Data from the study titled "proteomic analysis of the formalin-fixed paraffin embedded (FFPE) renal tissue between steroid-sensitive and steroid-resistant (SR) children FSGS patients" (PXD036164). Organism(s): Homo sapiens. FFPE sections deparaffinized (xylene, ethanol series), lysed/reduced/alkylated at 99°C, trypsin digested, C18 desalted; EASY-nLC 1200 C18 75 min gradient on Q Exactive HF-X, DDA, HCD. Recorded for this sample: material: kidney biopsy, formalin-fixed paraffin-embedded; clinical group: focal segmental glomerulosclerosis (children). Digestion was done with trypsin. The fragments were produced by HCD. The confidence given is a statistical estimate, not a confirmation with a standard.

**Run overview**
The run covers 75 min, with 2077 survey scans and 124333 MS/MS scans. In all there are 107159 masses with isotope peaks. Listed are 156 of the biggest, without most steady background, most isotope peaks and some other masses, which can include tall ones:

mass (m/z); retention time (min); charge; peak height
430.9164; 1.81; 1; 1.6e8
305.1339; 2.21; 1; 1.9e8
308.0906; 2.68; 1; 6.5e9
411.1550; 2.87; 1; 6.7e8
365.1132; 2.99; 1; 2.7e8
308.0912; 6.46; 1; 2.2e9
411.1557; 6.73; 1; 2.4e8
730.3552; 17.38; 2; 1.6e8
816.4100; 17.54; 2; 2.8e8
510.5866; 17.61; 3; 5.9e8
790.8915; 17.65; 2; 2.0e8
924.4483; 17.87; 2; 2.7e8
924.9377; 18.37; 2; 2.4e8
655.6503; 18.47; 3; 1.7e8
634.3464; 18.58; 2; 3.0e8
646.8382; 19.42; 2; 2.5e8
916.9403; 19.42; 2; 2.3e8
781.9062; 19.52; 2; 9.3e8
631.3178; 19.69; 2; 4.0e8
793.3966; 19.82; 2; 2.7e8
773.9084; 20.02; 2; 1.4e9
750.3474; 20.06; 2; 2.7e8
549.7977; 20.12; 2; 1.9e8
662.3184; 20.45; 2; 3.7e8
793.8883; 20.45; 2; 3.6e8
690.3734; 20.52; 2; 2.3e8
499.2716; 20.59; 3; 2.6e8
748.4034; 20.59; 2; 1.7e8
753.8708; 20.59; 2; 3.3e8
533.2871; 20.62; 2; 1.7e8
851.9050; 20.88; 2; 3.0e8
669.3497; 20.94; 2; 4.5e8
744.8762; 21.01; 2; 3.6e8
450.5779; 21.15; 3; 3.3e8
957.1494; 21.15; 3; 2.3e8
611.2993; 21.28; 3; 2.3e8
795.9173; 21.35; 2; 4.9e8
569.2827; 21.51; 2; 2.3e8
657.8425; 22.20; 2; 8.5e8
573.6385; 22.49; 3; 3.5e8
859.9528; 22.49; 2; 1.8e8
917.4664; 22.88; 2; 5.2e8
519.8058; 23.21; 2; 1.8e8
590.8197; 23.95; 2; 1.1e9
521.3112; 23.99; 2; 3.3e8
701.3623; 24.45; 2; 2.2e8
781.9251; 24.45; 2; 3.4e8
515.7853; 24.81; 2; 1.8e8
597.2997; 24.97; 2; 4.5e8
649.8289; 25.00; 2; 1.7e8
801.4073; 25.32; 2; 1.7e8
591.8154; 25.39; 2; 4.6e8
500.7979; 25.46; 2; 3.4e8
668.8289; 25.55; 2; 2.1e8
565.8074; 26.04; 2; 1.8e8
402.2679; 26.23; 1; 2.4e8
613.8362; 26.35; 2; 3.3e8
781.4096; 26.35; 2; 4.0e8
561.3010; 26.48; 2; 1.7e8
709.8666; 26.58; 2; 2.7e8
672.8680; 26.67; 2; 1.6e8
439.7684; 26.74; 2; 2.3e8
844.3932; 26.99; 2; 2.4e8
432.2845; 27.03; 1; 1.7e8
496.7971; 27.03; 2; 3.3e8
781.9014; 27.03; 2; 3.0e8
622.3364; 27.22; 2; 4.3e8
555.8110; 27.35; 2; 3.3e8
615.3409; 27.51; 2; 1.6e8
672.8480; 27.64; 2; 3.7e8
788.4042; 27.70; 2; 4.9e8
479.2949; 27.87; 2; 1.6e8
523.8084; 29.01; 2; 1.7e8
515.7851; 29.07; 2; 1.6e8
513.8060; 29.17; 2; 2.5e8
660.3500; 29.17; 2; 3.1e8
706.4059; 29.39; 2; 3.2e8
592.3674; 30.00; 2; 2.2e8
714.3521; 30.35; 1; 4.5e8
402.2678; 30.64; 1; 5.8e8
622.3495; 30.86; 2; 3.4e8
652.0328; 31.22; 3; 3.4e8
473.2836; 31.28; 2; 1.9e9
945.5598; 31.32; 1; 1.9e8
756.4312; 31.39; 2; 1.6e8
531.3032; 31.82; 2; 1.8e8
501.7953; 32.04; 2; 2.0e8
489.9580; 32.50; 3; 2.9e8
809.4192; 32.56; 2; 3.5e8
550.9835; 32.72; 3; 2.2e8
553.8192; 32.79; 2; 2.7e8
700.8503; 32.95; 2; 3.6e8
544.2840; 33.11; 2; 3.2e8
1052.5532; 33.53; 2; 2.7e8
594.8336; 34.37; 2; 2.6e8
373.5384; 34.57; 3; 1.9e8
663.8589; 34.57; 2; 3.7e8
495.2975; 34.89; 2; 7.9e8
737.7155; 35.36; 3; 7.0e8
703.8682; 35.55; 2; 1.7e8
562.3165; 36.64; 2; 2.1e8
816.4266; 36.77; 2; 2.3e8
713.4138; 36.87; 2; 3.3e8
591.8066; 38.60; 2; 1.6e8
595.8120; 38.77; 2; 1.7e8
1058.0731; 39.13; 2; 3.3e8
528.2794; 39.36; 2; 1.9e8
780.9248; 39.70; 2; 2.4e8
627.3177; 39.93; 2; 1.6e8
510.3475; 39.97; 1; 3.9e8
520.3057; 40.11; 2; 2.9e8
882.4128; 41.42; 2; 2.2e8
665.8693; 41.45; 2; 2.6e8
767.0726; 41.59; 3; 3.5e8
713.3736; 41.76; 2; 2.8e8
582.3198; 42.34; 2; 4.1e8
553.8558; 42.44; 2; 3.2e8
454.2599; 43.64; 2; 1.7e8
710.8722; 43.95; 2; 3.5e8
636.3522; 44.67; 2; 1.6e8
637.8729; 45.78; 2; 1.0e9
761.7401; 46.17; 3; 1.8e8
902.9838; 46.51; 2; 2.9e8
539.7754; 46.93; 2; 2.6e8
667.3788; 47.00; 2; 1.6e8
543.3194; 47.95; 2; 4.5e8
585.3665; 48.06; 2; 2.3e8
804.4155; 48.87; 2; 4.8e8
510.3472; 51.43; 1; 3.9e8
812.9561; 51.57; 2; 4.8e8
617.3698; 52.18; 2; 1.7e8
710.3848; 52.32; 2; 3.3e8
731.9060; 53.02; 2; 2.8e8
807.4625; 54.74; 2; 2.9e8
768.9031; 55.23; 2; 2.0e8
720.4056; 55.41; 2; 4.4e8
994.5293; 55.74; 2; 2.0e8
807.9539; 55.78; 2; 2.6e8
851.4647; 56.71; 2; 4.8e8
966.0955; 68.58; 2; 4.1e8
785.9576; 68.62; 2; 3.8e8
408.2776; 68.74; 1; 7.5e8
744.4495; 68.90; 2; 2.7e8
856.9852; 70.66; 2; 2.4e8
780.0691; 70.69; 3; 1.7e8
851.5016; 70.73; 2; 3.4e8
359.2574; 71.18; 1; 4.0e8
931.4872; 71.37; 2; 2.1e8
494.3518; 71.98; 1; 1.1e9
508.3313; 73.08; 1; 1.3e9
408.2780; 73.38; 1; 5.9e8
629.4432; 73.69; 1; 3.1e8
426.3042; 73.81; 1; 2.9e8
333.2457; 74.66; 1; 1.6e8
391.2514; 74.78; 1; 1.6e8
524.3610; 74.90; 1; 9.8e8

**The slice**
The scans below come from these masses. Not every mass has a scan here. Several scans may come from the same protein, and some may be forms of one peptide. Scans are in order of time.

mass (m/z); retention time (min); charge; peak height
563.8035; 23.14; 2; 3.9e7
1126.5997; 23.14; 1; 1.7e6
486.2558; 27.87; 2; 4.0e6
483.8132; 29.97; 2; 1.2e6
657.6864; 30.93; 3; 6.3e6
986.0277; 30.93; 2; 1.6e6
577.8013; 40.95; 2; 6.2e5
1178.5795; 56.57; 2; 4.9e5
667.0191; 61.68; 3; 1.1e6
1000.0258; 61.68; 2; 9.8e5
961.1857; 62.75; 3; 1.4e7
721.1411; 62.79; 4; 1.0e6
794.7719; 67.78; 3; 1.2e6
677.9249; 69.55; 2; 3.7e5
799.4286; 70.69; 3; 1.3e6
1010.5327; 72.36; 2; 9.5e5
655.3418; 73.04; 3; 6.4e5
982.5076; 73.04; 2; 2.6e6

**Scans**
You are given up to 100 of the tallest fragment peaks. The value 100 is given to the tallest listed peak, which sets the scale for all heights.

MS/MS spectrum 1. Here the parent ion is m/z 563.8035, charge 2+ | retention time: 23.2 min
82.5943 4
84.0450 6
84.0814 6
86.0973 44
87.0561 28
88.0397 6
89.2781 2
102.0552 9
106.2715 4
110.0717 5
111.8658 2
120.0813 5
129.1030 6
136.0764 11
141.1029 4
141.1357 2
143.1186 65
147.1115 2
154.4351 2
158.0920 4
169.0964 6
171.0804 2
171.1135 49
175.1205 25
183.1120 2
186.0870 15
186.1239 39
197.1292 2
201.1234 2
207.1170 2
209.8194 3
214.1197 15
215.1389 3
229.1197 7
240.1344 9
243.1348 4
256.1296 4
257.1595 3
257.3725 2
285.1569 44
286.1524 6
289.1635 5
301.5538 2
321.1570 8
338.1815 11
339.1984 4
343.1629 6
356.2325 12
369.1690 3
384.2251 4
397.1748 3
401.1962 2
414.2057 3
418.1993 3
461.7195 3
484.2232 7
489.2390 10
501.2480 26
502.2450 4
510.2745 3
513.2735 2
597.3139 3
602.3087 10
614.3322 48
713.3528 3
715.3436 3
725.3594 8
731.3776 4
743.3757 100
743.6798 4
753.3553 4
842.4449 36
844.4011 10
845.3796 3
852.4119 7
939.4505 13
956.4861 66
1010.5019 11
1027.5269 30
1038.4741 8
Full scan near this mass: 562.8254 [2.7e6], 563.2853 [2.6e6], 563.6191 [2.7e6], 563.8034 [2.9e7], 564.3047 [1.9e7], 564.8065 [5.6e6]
Peak identities: y1 at 175.1205; y2 at 338.1815; y3 at 501.2480; y4 at 614.3322; y5 at 743.3757; y6 at 842.4449; y7 at 956.4861; y8 at 1027.5269; b2 at 171.1135; b3 at 285.1569; b4 at 384.2251; b5 at 513.2735; y1-NH3 at 158.0920; y2-NH3 at 321.1570; y3-NH3 at 484.2232; y5-H2O at 725.3594; y8-NH3 at 1010.5019; a2 at 143.1186; a3 at 257.1595; a4 at 356.2325; int AN at 186.0870; int NV-CO at 186.1239; int VE-CO at 201.1234; int NV at 214.1197; int EL-CO at 215.1389; int VE at 229.1197; int EL at 243.1348; int NVE at 343.1629; immonium E-H2O at 84.0450; immonium L/I at 86.0973; immonium N at 87.0561; immonium E at 102.0552; immonium Y at 136.0764
Candidates:
1. VANVELYYR, probability 0.99
Source protein: Clathrin heavy chain 1 (CLTC, Q00610)

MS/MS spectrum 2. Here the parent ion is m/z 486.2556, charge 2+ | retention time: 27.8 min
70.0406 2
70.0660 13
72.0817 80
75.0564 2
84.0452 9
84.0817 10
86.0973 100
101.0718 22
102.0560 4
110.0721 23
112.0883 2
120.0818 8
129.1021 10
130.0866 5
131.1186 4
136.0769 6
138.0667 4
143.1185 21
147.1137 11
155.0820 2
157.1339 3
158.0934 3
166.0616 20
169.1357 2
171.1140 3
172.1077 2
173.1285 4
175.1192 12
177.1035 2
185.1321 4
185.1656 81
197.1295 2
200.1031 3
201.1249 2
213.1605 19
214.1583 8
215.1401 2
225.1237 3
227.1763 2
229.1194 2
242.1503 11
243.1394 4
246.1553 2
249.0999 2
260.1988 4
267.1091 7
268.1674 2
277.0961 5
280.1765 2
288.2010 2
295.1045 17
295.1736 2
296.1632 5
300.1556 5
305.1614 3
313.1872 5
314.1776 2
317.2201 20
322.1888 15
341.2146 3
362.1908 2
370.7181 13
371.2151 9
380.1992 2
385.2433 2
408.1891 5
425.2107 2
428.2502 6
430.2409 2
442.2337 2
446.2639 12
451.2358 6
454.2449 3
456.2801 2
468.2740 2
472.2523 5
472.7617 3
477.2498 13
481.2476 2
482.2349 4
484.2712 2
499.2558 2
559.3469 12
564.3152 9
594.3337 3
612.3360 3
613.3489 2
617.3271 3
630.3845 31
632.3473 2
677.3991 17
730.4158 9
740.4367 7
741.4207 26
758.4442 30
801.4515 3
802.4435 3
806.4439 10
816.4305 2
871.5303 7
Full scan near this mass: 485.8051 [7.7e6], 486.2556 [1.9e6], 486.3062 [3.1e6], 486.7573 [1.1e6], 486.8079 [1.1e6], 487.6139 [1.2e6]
Peak identities: y1 at 175.1192; y2 at 322.1888; y3 at 451.2358; y4 at 564.3152; y5 at 677.3991; y6 at 806.4439; b1 at 166.0616; b2 at 295.1045; b3 at 408.1891; y1-NH3 at 158.0934; y2-NH3 at 305.1614; b2-H2O at 277.0961; a1 at 138.0667; a2 at 267.1091; p-H2O++ at 477.2498; immonium E-H2O at 84.0452; immonium L/I at 86.0973; immonium E at 102.0560; immonium H at 110.0721; immonium R-NH3 at 112.0883; immonium F at 120.0818
Candidates:
1. (+27.99)-HELIEFR, probability 0.90
Source protein: Clathrin heavy chain 1 (CLTC, Q00610)

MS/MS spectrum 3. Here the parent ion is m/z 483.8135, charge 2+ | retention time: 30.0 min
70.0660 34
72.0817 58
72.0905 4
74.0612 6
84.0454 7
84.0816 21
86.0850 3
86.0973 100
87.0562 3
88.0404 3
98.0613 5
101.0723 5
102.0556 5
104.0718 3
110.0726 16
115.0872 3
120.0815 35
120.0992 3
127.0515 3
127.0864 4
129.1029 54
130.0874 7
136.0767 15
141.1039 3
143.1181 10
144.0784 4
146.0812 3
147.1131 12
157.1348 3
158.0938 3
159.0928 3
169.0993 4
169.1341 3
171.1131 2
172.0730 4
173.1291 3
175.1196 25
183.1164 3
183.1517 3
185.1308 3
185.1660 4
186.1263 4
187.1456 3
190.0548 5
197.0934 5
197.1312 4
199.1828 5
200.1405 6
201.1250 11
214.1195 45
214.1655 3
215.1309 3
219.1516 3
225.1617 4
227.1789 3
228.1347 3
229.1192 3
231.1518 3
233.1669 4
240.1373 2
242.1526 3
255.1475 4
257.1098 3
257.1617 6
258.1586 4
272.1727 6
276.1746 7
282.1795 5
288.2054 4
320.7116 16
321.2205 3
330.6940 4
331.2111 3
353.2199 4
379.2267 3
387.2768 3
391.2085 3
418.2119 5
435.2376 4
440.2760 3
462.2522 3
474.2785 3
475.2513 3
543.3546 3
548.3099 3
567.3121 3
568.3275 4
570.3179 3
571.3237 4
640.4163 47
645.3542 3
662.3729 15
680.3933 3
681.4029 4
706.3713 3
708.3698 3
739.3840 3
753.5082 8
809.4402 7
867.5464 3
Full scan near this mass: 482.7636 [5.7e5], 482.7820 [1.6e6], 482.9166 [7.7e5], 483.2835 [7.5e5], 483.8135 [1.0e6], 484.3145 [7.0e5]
Peak identities: y1 at 175.1196; y2 at 288.2054; y3 at 387.2768; y5 at 640.4163; y5++ at 320.7116; y6 at 753.5082; y7 at 867.5464; b2 at 214.1195; y1-NH3 at 158.0938; b2-NH3 at 197.0934; b6-H2O++ at 331.2111; a2 at 186.1263; int NI-CO at 200.1405; int NI at 228.1347; int PK(+27.99)V at 353.2199; immonium P at 70.0660; immonium V at 72.0817; immonium L/I at 86.0973; immonium N at 87.0562
Candidates:
1. VNIPK(+27.99)VLR, probability 0.90
Source protein: Clathrin heavy chain 1 (CLTC, Q00610) (or a close relative)

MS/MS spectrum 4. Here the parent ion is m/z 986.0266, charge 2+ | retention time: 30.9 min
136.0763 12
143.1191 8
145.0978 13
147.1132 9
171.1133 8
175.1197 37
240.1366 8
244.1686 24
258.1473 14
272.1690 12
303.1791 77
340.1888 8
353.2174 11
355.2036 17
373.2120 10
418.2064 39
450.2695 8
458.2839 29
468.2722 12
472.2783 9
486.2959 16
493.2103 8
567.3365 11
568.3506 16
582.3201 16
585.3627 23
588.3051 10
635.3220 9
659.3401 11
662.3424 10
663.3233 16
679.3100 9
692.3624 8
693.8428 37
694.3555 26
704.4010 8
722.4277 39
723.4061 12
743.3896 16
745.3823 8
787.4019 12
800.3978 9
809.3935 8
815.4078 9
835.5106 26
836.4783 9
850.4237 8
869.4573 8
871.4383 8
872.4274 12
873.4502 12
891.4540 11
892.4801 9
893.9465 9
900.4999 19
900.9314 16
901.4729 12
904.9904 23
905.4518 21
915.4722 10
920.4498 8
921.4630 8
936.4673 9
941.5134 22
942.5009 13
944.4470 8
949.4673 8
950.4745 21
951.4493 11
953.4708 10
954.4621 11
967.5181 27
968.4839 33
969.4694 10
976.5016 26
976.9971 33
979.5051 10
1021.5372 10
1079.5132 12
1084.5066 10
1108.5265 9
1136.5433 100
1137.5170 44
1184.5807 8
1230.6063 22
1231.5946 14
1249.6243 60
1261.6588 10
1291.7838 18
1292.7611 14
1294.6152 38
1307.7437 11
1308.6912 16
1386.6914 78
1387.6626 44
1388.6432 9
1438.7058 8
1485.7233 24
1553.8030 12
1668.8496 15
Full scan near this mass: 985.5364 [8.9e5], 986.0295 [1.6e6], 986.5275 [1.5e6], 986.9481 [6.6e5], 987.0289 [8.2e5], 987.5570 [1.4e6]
Peak identities: y1 at 175.1197; y3 at 303.1791; y4 at 418.2064; y6 at 588.3051; y7 at 659.3401; y8 at 787.4019; y9 at 950.4745; y10 at 1079.5132; y11 at 1136.5433; y12 at 1249.6243; y13 at 1386.6914; y13++ at 693.8428; y14 at 1485.7233; y14++ at 743.3896; y17++ at 893.9465; b4 at 373.2120; b5 at 486.2959; b6 at 585.3627; b7 at 722.4277; b8 at 835.5106; b13++ at 692.3624; b15 at 1553.8030; b16 at 1668.8496; y12-H2O at 1231.5946; b4-H2O at 355.2036; b7-H2O at 704.4010; a3 at 244.1686; p-H2O++ at 976.9971; int LG-CO at 143.1191; int LG at 171.1133; immonium Y at 136.0763
Candidates:
1. LASTLVHLGEYQAAVDGAR, probability 0.99
Source protein: Clathrin heavy chain 1 (CLTC, Q00610)

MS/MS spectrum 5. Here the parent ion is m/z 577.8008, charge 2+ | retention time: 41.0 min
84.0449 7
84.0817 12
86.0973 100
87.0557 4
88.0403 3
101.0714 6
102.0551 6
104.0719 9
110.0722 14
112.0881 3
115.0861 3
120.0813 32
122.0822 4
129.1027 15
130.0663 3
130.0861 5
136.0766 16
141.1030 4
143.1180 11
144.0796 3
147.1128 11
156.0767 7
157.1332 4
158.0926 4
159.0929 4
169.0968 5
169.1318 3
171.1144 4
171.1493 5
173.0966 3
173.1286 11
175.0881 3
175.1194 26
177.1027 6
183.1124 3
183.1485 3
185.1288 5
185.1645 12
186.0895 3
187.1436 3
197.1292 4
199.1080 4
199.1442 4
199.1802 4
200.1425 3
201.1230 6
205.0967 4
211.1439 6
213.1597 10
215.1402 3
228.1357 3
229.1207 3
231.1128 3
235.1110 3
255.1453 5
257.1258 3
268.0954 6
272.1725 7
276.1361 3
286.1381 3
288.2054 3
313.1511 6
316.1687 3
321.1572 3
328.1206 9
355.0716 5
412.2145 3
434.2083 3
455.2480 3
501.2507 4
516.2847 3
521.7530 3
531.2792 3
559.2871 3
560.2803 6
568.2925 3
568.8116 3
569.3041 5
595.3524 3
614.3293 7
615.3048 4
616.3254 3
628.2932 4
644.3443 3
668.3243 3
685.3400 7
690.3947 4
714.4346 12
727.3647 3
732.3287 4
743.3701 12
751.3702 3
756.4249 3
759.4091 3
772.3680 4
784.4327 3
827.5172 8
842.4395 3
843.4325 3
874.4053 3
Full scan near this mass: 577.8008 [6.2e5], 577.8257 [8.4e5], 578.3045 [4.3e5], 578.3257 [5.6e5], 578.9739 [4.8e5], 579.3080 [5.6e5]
Against scan 1, the neutral mass is about 27.99 Da heavier. Recurring here: that scan's y1, y3, y4, y5 and y6. Moved by the same mass: that scan's b2 to 199.1080, b3 to 313.1511, b4 to 412.2145.
Peak identities: y1 at 175.1194; y3 at 501.2507; y4 at 614.3293; y5 at 743.3701; y6 at 842.4395; b2 at 199.1080; b3 at 313.1511; b4 at 412.2145; y1-NH3 at 158.0926; y2-NH3 at 321.1572; a2 at 171.1144; immonium E-H2O at 84.0449; immonium L/I at 86.0973; immonium N at 87.0557; immonium E at 102.0551; immonium R-NH3 at 112.0881; immonium Y at 136.0766
Candidates:
1. (+27.99)-VANVELYYR, probability 0.70
Source protein: Clathrin heavy chain 1 (CLTC, Q00610), if the peptide is right

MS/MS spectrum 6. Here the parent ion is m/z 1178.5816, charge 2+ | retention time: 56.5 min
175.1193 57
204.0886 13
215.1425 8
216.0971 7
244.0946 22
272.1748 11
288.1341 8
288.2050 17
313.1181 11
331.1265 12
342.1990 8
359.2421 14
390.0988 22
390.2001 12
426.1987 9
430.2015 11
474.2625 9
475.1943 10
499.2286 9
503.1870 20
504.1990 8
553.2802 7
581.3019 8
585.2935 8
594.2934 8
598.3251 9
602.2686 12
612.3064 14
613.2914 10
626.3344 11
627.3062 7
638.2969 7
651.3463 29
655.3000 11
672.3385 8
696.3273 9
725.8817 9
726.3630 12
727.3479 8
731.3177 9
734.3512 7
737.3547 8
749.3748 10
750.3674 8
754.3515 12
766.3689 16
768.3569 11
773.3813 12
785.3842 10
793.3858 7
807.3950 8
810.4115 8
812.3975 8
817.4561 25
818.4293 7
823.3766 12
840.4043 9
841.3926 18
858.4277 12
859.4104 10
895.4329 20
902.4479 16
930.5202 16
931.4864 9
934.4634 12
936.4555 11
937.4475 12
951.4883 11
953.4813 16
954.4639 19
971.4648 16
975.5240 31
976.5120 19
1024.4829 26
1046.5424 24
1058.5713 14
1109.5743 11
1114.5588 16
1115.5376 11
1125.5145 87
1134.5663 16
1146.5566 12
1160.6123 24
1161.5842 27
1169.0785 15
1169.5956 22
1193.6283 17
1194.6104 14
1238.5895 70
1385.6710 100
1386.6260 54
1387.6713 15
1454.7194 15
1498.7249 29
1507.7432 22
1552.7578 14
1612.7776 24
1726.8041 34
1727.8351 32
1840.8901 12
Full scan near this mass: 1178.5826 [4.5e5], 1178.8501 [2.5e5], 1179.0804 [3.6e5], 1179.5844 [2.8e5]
Peak identities: y1 at 175.1193; y2 at 288.2050; y3 at 359.2421; y5 at 651.3463; y6 at 766.3689; y7 at 895.4329; y9 at 1125.5145; y10 at 1238.5895; y11 at 1385.6710; y12 at 1498.7249; y13 at 1612.7776; y14 at 1726.8041; b4 at 430.2015; b9 at 971.4648; b6-H2O at 612.3064; b6-NH3 at 613.2914; b9-H2O at 953.4813; b9-NH3 at 954.4639; int NES at 331.1265
Candidates:
1. SVNESLNNLFITEEDYQ(+0.98)ALR, probability 0.98
Source protein: Clathrin heavy chain 1 (CLTC, Q00610)

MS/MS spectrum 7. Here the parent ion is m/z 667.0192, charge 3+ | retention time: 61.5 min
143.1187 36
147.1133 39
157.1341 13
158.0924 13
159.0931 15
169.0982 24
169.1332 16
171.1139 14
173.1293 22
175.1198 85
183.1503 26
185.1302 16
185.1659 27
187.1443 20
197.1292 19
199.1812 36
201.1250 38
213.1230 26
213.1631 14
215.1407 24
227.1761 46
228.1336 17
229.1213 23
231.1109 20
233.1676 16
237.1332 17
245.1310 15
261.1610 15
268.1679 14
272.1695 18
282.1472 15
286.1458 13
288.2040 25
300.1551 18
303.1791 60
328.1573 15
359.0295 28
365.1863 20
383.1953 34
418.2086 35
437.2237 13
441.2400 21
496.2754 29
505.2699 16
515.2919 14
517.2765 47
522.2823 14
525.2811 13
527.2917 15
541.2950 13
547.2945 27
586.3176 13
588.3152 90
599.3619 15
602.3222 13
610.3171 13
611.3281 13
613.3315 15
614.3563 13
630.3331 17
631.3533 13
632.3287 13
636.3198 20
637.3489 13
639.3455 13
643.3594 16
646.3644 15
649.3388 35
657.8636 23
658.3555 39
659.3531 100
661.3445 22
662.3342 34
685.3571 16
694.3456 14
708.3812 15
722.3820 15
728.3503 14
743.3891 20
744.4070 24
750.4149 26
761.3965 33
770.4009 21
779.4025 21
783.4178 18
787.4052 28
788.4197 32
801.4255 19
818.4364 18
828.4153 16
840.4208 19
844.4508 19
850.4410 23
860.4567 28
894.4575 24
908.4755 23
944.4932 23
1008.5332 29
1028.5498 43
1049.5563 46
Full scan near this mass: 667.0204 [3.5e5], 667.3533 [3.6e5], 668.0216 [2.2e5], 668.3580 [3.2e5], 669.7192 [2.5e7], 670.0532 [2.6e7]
Compared with scan 4, this peptide measures about 28.00 Da heavier. The peaks in common include that scan's y1, y3, y4, y6, y7, y8 and y14++. Moved by the same mass: that scan's b7 to 750.4149.
Peak identities: y1 at 175.1198; y3 at 303.1791; y4 at 418.2086; y5 at 517.2765; y6 at 588.3152; y7 at 659.3531; y8 at 787.4052; y14++ at 743.3891; y16++ at 850.4410; b2 at 213.1230; b3 at 300.1551; b7 at 750.4149; b10 at 1049.5563; b10++ at 525.2811; y1-NH3 at 158.0924; y3-NH3 at 286.1458; b3-H2O at 282.1472; b4-H2O at 383.1953; b5-H2O at 496.2754; b12-NH3++ at 662.3342; b16-NH3++ at 840.4208; a2 at 185.1302; p-NH3+++ at 661.3445
Candidates:
1. (+27.99)-LASTLVHLGEYQAAVDGAR, probability 0.85
Source protein: Clathrin heavy chain 1 (CLTC, Q00610)

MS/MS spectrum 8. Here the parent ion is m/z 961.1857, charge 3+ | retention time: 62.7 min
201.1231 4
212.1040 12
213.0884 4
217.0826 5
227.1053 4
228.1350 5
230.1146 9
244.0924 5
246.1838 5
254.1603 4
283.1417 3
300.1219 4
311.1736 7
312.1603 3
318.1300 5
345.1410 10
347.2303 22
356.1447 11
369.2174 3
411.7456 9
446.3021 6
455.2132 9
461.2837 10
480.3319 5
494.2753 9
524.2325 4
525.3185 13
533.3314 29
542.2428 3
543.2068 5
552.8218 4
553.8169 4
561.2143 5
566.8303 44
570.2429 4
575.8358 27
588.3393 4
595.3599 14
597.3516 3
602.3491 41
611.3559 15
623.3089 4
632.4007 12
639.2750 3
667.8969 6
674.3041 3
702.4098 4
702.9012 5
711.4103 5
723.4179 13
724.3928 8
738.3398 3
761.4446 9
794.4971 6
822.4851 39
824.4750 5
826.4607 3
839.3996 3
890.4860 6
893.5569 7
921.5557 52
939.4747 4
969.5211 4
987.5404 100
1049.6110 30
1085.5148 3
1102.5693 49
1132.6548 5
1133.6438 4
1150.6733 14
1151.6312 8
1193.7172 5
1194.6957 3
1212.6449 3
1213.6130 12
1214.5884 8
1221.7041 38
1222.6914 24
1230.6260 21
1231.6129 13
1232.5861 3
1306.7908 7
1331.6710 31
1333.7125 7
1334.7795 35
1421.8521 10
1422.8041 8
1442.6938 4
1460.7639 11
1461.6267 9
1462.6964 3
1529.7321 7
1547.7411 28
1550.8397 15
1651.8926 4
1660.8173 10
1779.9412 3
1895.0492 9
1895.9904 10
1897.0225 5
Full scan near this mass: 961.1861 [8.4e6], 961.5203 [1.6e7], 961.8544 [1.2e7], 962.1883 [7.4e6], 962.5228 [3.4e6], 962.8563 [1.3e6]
Peak identities: y2 at 246.1838; y3 at 347.2303; y4 at 446.3021; y5 at 533.3314; y6 at 632.4007; y7 at 761.4446; y8 at 890.4860; y9 at 987.5404; y9++ at 494.2753; y10 at 1102.5693; y11 at 1230.6260; y12 at 1331.6710; y14 at 1547.7411; y15 at 1660.8173; b2 at 254.1603; b4 at 480.3319; b5 at 595.3599; b6 at 723.4179; b7 at 822.4851; b7++ at 411.7456; b8 at 921.5557; b8++ at 461.2837; b9 at 1049.6110; b9++ at 525.3185; b10 at 1150.6733; b10++ at 575.8358; b11 at 1221.7041; b11++ at 611.3559; b12 at 1334.7795; b12++ at 667.8969; b13++ at 711.4103; b14 at 1550.8397; b15 at 1651.8926; b15++ at 826.4607; b16 at 1779.9412; y9-H2O at 969.5211; y11-NH3 at 1213.6130; y13-H2O at 1442.6938; y14-H2O at 1529.7321; b10-H2O at 1132.6548; b10-NH3 at 1133.6438; b10-H2O++ at 566.8303; b11-H2O++ at 602.3491; b13-H2O++ at 702.4098; b13-NH3++ at 702.9012; b17-NH3++ at 939.4747; a7 at 794.4971; a8 at 893.5569; a12 at 1306.7908; int LS at 201.1231; int QT-H2O at 212.1040; int DP at 213.0884; int SE at 217.0826; int PE at 227.1053; int QV at 228.1350; int QT at 230.1146; int DQ at 244.0924; int SET-H2O at 300.1219; int SET at 318.1300; int TQD at 345.1410; int PEE at 356.1447; int PEEV at 455.2132
Candidates:
1. RPLIDQVVQTALSETQDPEEVSVTVK, probability 0.99
Source protein: Clathrin heavy chain 1 (CLTC, Q00610)

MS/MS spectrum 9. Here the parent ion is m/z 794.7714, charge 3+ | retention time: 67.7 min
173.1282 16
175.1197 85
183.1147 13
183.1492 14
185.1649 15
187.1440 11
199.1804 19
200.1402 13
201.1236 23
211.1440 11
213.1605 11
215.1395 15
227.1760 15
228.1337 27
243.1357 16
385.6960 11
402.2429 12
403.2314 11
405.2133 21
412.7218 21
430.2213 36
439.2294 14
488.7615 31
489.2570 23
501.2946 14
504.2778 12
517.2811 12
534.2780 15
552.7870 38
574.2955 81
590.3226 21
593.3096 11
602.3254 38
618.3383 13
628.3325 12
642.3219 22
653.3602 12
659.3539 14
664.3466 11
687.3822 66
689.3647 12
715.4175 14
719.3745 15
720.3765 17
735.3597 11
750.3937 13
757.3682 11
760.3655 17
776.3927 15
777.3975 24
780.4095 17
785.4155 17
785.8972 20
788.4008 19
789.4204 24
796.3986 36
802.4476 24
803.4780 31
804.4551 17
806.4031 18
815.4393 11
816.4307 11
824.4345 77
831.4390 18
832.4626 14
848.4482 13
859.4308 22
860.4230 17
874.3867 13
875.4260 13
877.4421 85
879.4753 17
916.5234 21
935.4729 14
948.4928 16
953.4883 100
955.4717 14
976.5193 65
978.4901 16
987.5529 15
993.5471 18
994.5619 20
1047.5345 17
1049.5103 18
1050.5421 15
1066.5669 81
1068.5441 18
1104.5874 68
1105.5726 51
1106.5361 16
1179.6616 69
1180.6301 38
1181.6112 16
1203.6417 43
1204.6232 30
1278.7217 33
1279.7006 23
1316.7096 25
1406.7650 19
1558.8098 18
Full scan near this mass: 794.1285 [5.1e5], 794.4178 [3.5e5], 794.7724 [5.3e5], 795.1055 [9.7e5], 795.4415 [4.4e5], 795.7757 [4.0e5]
Peak identities: y1 at 175.1197; y3 at 403.2314; y4 at 517.2811; y5 at 574.2955; y6 at 687.3822; y7 at 824.4345; y7++ at 412.7218; y8 at 953.4883; y9 at 1066.5669; y10 at 1179.6616; y10++ at 590.3226; y11 at 1278.7217; y12 at 1406.7650; y15++ at 832.4626; b3 at 405.2133; b4 at 504.2778; b6 at 719.3745; b7 at 806.4031; b8 at 877.4421; b8++ at 439.2294; b9 at 976.5193; b9++ at 488.7615; b10 at 1104.5874; b10++ at 552.7870; b11 at 1203.6417; b11++ at 602.3254; b12 at 1316.7096; b13++ at 715.4175; b15++ at 848.4482; y8-H2O at 935.4729; b7-H2O at 788.4008; b8-H2O at 859.4308; b8-NH3 at 860.4230; b8-H2O++ at 430.2213; b11-H2O++ at 593.3096; int VL-CO at 185.1649; int LI-CO at 199.1804; int VQ-CO at 200.1402; int VL at 213.1605; int IE-CO at 215.1395; int LI at 227.1760; int VQ at 228.1337; int IE at 243.1357
Candidates:
1. K(+14.02)FDVNTSAVQVLIEHIGNLDR, probability 0.70
2. KFD(+14.02)VNTSAVQVLIEHIGNLDR, probability 0.15
Source protein: Clathrin heavy chain 1 (CLTC, Q00610)

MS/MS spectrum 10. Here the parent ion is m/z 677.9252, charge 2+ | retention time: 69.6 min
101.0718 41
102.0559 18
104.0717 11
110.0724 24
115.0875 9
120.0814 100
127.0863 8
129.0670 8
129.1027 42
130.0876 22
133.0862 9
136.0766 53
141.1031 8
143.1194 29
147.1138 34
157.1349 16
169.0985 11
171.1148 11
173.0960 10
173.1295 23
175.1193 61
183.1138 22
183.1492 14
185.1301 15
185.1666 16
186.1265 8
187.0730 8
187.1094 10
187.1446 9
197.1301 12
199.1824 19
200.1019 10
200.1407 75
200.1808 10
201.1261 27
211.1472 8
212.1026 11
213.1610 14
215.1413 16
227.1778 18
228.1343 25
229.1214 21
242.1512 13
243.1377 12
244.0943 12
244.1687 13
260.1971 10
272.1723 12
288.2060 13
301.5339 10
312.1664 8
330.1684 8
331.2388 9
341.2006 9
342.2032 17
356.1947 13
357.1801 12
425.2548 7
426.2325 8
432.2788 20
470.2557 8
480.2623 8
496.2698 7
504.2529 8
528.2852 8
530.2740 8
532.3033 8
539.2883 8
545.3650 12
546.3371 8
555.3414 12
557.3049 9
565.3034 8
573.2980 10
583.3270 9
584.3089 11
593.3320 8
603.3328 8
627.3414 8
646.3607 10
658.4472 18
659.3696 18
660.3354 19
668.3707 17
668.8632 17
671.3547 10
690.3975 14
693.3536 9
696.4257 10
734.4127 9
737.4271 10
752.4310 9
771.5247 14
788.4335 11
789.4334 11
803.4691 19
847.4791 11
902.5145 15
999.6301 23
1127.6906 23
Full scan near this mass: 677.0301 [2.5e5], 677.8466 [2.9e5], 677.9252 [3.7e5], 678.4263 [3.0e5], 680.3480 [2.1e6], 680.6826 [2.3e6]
Peak identities: y1 at 147.1138; y2 at 260.1971; y3 at 331.2388; y4 at 432.2788; y5 at 545.3650; y6 at 658.4472; y7 at 771.5247; y9 at 999.6301; y10 at 1127.6906; b2 at 228.1343; b3 at 356.1947; b5 at 584.3089; y1-H2O at 129.1027; y1-NH3 at 130.0876; y10-H2O++ at 555.3414; a2 at 200.1407; int N(+0.98)LL at 342.2032; immonium Q at 101.0718
Candidates:
1. NLQN(+0.98)LLILTAIK, probability 0.95
Source protein: Clathrin heavy chain 1 (CLTC, Q00610) (or a close relative)

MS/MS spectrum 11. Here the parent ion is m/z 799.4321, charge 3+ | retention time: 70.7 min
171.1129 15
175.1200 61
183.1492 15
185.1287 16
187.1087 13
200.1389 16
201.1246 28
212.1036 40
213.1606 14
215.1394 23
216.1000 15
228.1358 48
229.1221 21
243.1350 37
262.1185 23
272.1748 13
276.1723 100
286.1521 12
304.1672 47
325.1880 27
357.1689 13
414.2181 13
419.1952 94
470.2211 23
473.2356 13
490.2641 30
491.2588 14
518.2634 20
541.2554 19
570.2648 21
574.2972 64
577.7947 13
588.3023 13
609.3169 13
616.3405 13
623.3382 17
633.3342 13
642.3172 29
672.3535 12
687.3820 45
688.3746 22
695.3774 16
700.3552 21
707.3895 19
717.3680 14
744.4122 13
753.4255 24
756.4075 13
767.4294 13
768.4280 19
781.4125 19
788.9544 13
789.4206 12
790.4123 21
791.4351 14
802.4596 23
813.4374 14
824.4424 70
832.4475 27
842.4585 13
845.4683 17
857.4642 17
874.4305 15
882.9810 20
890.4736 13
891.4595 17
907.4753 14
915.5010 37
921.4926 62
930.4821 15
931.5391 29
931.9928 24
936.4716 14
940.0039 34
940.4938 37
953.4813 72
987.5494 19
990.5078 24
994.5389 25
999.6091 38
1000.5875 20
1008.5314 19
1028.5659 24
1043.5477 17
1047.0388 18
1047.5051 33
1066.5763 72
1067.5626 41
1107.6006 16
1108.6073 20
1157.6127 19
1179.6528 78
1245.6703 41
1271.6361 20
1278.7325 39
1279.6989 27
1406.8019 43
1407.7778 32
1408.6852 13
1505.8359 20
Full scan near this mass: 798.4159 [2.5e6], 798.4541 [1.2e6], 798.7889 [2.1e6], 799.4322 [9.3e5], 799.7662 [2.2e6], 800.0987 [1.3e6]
Peak identities: y1 at 175.1200; y5 at 574.2972; y6 at 687.3820; y7 at 824.4424; y8 at 953.4813; y9 at 1066.5763; y10 at 1179.6528; y11 at 1278.7325; y12 at 1406.8019; y13 at 1505.8359; y13++ at 753.4255; y14++ at 788.9544; y15++ at 832.4475; y16++ at 882.9810; y17++ at 940.0039; y19++ at 1047.0388; b2 at 304.1672; b3 at 419.1952; b4 at 518.2634; b9 at 990.5078; b11++ at 609.3169; b17++ at 940.4938; y8-NH3 at 936.4716; y12-NH3++ at 695.3774; y13-H2O++ at 744.4122; b2-H2O at 286.1521; b17-NH3++ at 931.9928; a2 at 276.1723; int AV at 171.1129; int VQ-CO at 200.1389; int VL at 213.1606; int IE-CO at 215.1394; int NT at 216.1000; int VQ at 228.1358; int IE at 243.1350
Candidates:
1. K(+27.99)FDVNTSAVQVLIEHIGNLDR, probability 0.80
2. (+27.99)-KFDVNTSAVQVLIEHIGNLDR, probability 0.05
Source protein: Clathrin heavy chain 1 (CLTC, Q00610)

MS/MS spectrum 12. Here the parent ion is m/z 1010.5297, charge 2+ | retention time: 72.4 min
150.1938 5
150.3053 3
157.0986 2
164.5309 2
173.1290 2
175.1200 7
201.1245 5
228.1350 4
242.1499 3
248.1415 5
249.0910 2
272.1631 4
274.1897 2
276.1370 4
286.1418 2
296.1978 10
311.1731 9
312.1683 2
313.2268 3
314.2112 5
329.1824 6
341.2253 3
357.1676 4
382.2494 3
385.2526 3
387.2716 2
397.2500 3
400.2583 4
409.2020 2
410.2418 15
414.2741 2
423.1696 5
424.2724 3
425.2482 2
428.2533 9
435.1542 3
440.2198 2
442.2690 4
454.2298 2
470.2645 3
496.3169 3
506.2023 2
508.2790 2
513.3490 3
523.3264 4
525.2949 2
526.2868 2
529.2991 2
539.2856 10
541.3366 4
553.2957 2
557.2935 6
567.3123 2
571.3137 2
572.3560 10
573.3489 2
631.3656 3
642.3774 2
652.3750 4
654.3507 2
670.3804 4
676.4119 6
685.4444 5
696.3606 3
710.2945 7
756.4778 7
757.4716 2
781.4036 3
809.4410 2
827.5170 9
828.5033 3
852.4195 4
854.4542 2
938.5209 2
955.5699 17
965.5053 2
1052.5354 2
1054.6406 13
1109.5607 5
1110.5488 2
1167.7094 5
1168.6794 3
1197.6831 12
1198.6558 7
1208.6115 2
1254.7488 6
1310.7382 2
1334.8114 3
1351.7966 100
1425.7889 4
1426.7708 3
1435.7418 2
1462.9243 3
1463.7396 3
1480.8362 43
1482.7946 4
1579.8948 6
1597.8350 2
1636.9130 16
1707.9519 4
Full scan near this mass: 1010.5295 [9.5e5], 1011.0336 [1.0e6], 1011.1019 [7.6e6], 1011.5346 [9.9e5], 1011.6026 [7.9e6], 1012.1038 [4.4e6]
Peak identities: y5 at 631.3656; y10 at 1197.6831; y11 at 1310.7382; y12 at 1425.7889; b2 at 276.1370; b3 at 423.1696; b6 at 710.2945; b4-H2O at 506.2023; a2 at 248.1415
Candidates:
1. (+57.02)-AFM(+15.99)TADLPNELIELLEK, probability 0.35
Source protein: Clathrin heavy chain 1 (CLTC, Q00610) (or a close relative), if the peptide is right

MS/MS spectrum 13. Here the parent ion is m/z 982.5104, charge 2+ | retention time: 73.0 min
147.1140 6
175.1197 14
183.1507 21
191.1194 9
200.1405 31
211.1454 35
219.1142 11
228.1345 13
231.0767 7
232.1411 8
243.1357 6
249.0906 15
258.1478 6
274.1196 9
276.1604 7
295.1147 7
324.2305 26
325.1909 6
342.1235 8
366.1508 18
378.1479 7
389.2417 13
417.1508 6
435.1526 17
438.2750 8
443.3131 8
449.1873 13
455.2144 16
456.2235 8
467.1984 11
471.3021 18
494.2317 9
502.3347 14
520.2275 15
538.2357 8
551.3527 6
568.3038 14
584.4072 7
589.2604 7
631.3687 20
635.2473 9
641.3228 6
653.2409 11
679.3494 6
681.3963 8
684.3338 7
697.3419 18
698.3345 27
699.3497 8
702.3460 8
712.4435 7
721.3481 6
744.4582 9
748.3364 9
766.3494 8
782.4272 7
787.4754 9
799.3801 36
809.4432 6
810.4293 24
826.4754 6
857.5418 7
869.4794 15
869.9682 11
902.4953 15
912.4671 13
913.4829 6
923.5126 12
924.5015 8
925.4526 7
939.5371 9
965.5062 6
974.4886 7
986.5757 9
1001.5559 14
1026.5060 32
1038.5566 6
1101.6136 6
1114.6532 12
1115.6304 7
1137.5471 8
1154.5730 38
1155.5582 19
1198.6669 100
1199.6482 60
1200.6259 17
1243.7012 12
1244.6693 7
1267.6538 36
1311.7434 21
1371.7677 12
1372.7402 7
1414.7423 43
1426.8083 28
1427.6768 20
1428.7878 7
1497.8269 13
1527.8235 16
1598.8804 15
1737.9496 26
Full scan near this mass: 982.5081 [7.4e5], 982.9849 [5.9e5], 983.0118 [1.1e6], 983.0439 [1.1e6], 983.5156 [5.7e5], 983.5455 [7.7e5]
Peak identities: y1 at 147.1140; y2 at 276.1604; y3 at 389.2417; y5 at 631.3687; y6 at 744.4582; y7 at 857.5418; y8 at 986.5757; y9 at 1101.6136; y10 at 1198.6669; y11 at 1311.7434; y13 at 1497.8269; y14 at 1598.8804; b2 at 219.1142; b3 at 366.1508; b4 at 467.1984; b5 at 538.2357; b7 at 766.3494; y2-H2O at 258.1478; b4-H2O at 449.1873; b5-H2O at 520.2275; b6-H2O at 635.2473; b7-CH4SO at 702.3460; b7-H2O at 748.3364; a2 at 191.1194; int LPN(+0.98)E at 455.2144; int PN(+0.98)ELI at 568.3038; int PN(+0.98)ELIE at 697.3419
Candidates:
1. AFM(+15.99)TADLPN(+0.98)ELIELLEK, probability 0.99
Source protein: Clathrin heavy chain 1 (CLTC, Q00610) (or a close relative)

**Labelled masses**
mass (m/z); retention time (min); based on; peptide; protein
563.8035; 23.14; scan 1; VANVELYYR; CLTC
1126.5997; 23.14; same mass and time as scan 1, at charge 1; VANVELYYR; CLTC
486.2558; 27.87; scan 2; (+27.99)-HELIEFR; CLTC
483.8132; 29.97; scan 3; VNIPK(+27.99)VLR; CLTC (or a close relative)
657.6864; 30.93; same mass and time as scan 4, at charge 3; LASTLVHLGEYQAAVDGAR; CLTC
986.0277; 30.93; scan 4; LASTLVHLGEYQAAVDGAR; CLTC
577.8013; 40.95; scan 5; (+27.99)-VANVELYYR (uncertain); CLTC, if the peptide is right
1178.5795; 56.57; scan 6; SVNESLNNLFITEEDYQ(+0.98)ALR; CLTC
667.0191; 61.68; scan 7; (+27.99)-LASTLVHLGEYQAAVDGAR; CLTC
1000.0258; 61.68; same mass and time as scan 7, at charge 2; (+27.99)-LASTLVHLGEYQAAVDGAR; CLTC
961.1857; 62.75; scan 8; RPLIDQVVQTALSETQDPEEVSVTVK; CLTC
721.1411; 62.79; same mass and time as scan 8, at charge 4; RPLIDQVVQTALSETQDPEEVSVTVK; CLTC
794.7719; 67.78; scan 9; K(+14.02)FDVNTSAVQVLIEHIGNLDR (site uncertain); CLTC
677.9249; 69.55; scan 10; NLQN(+0.98)LLILTAIK; CLTC (or a close relative)
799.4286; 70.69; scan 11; K(+27.99)FDVNTSAVQVLIEHIGNLDR (site uncertain); CLTC
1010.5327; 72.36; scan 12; (+57.02)-AFM(+15.99)TADLPNELIELLEK (only a guess); CLTC (or a close relative), if the peptide is right
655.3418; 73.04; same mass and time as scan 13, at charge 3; AFM(+15.99)TADLPN(+0.98)ELIELLEK; CLTC (or a close relative)
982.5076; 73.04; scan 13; AFM(+15.99)TADLPN(+0.98)ELIELLEK; CLTC (or a close relative)

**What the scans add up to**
- Scans 1, 2, 3, 4, 6, 7, 8, 9, 10, 11 and 13: 9 peptides of Clathrin heavy chain 1 (CLTC, Q00610). These scans cover residues 968-1010, 1023-1034, 1074-1094, 1227-1245, 1343-1350, 1398-1406, 1462-1481 and 1502-1508 of its 1675 residues. 3 of the peptides could also come from a close relative. Scans 5 and 12 may belong here too.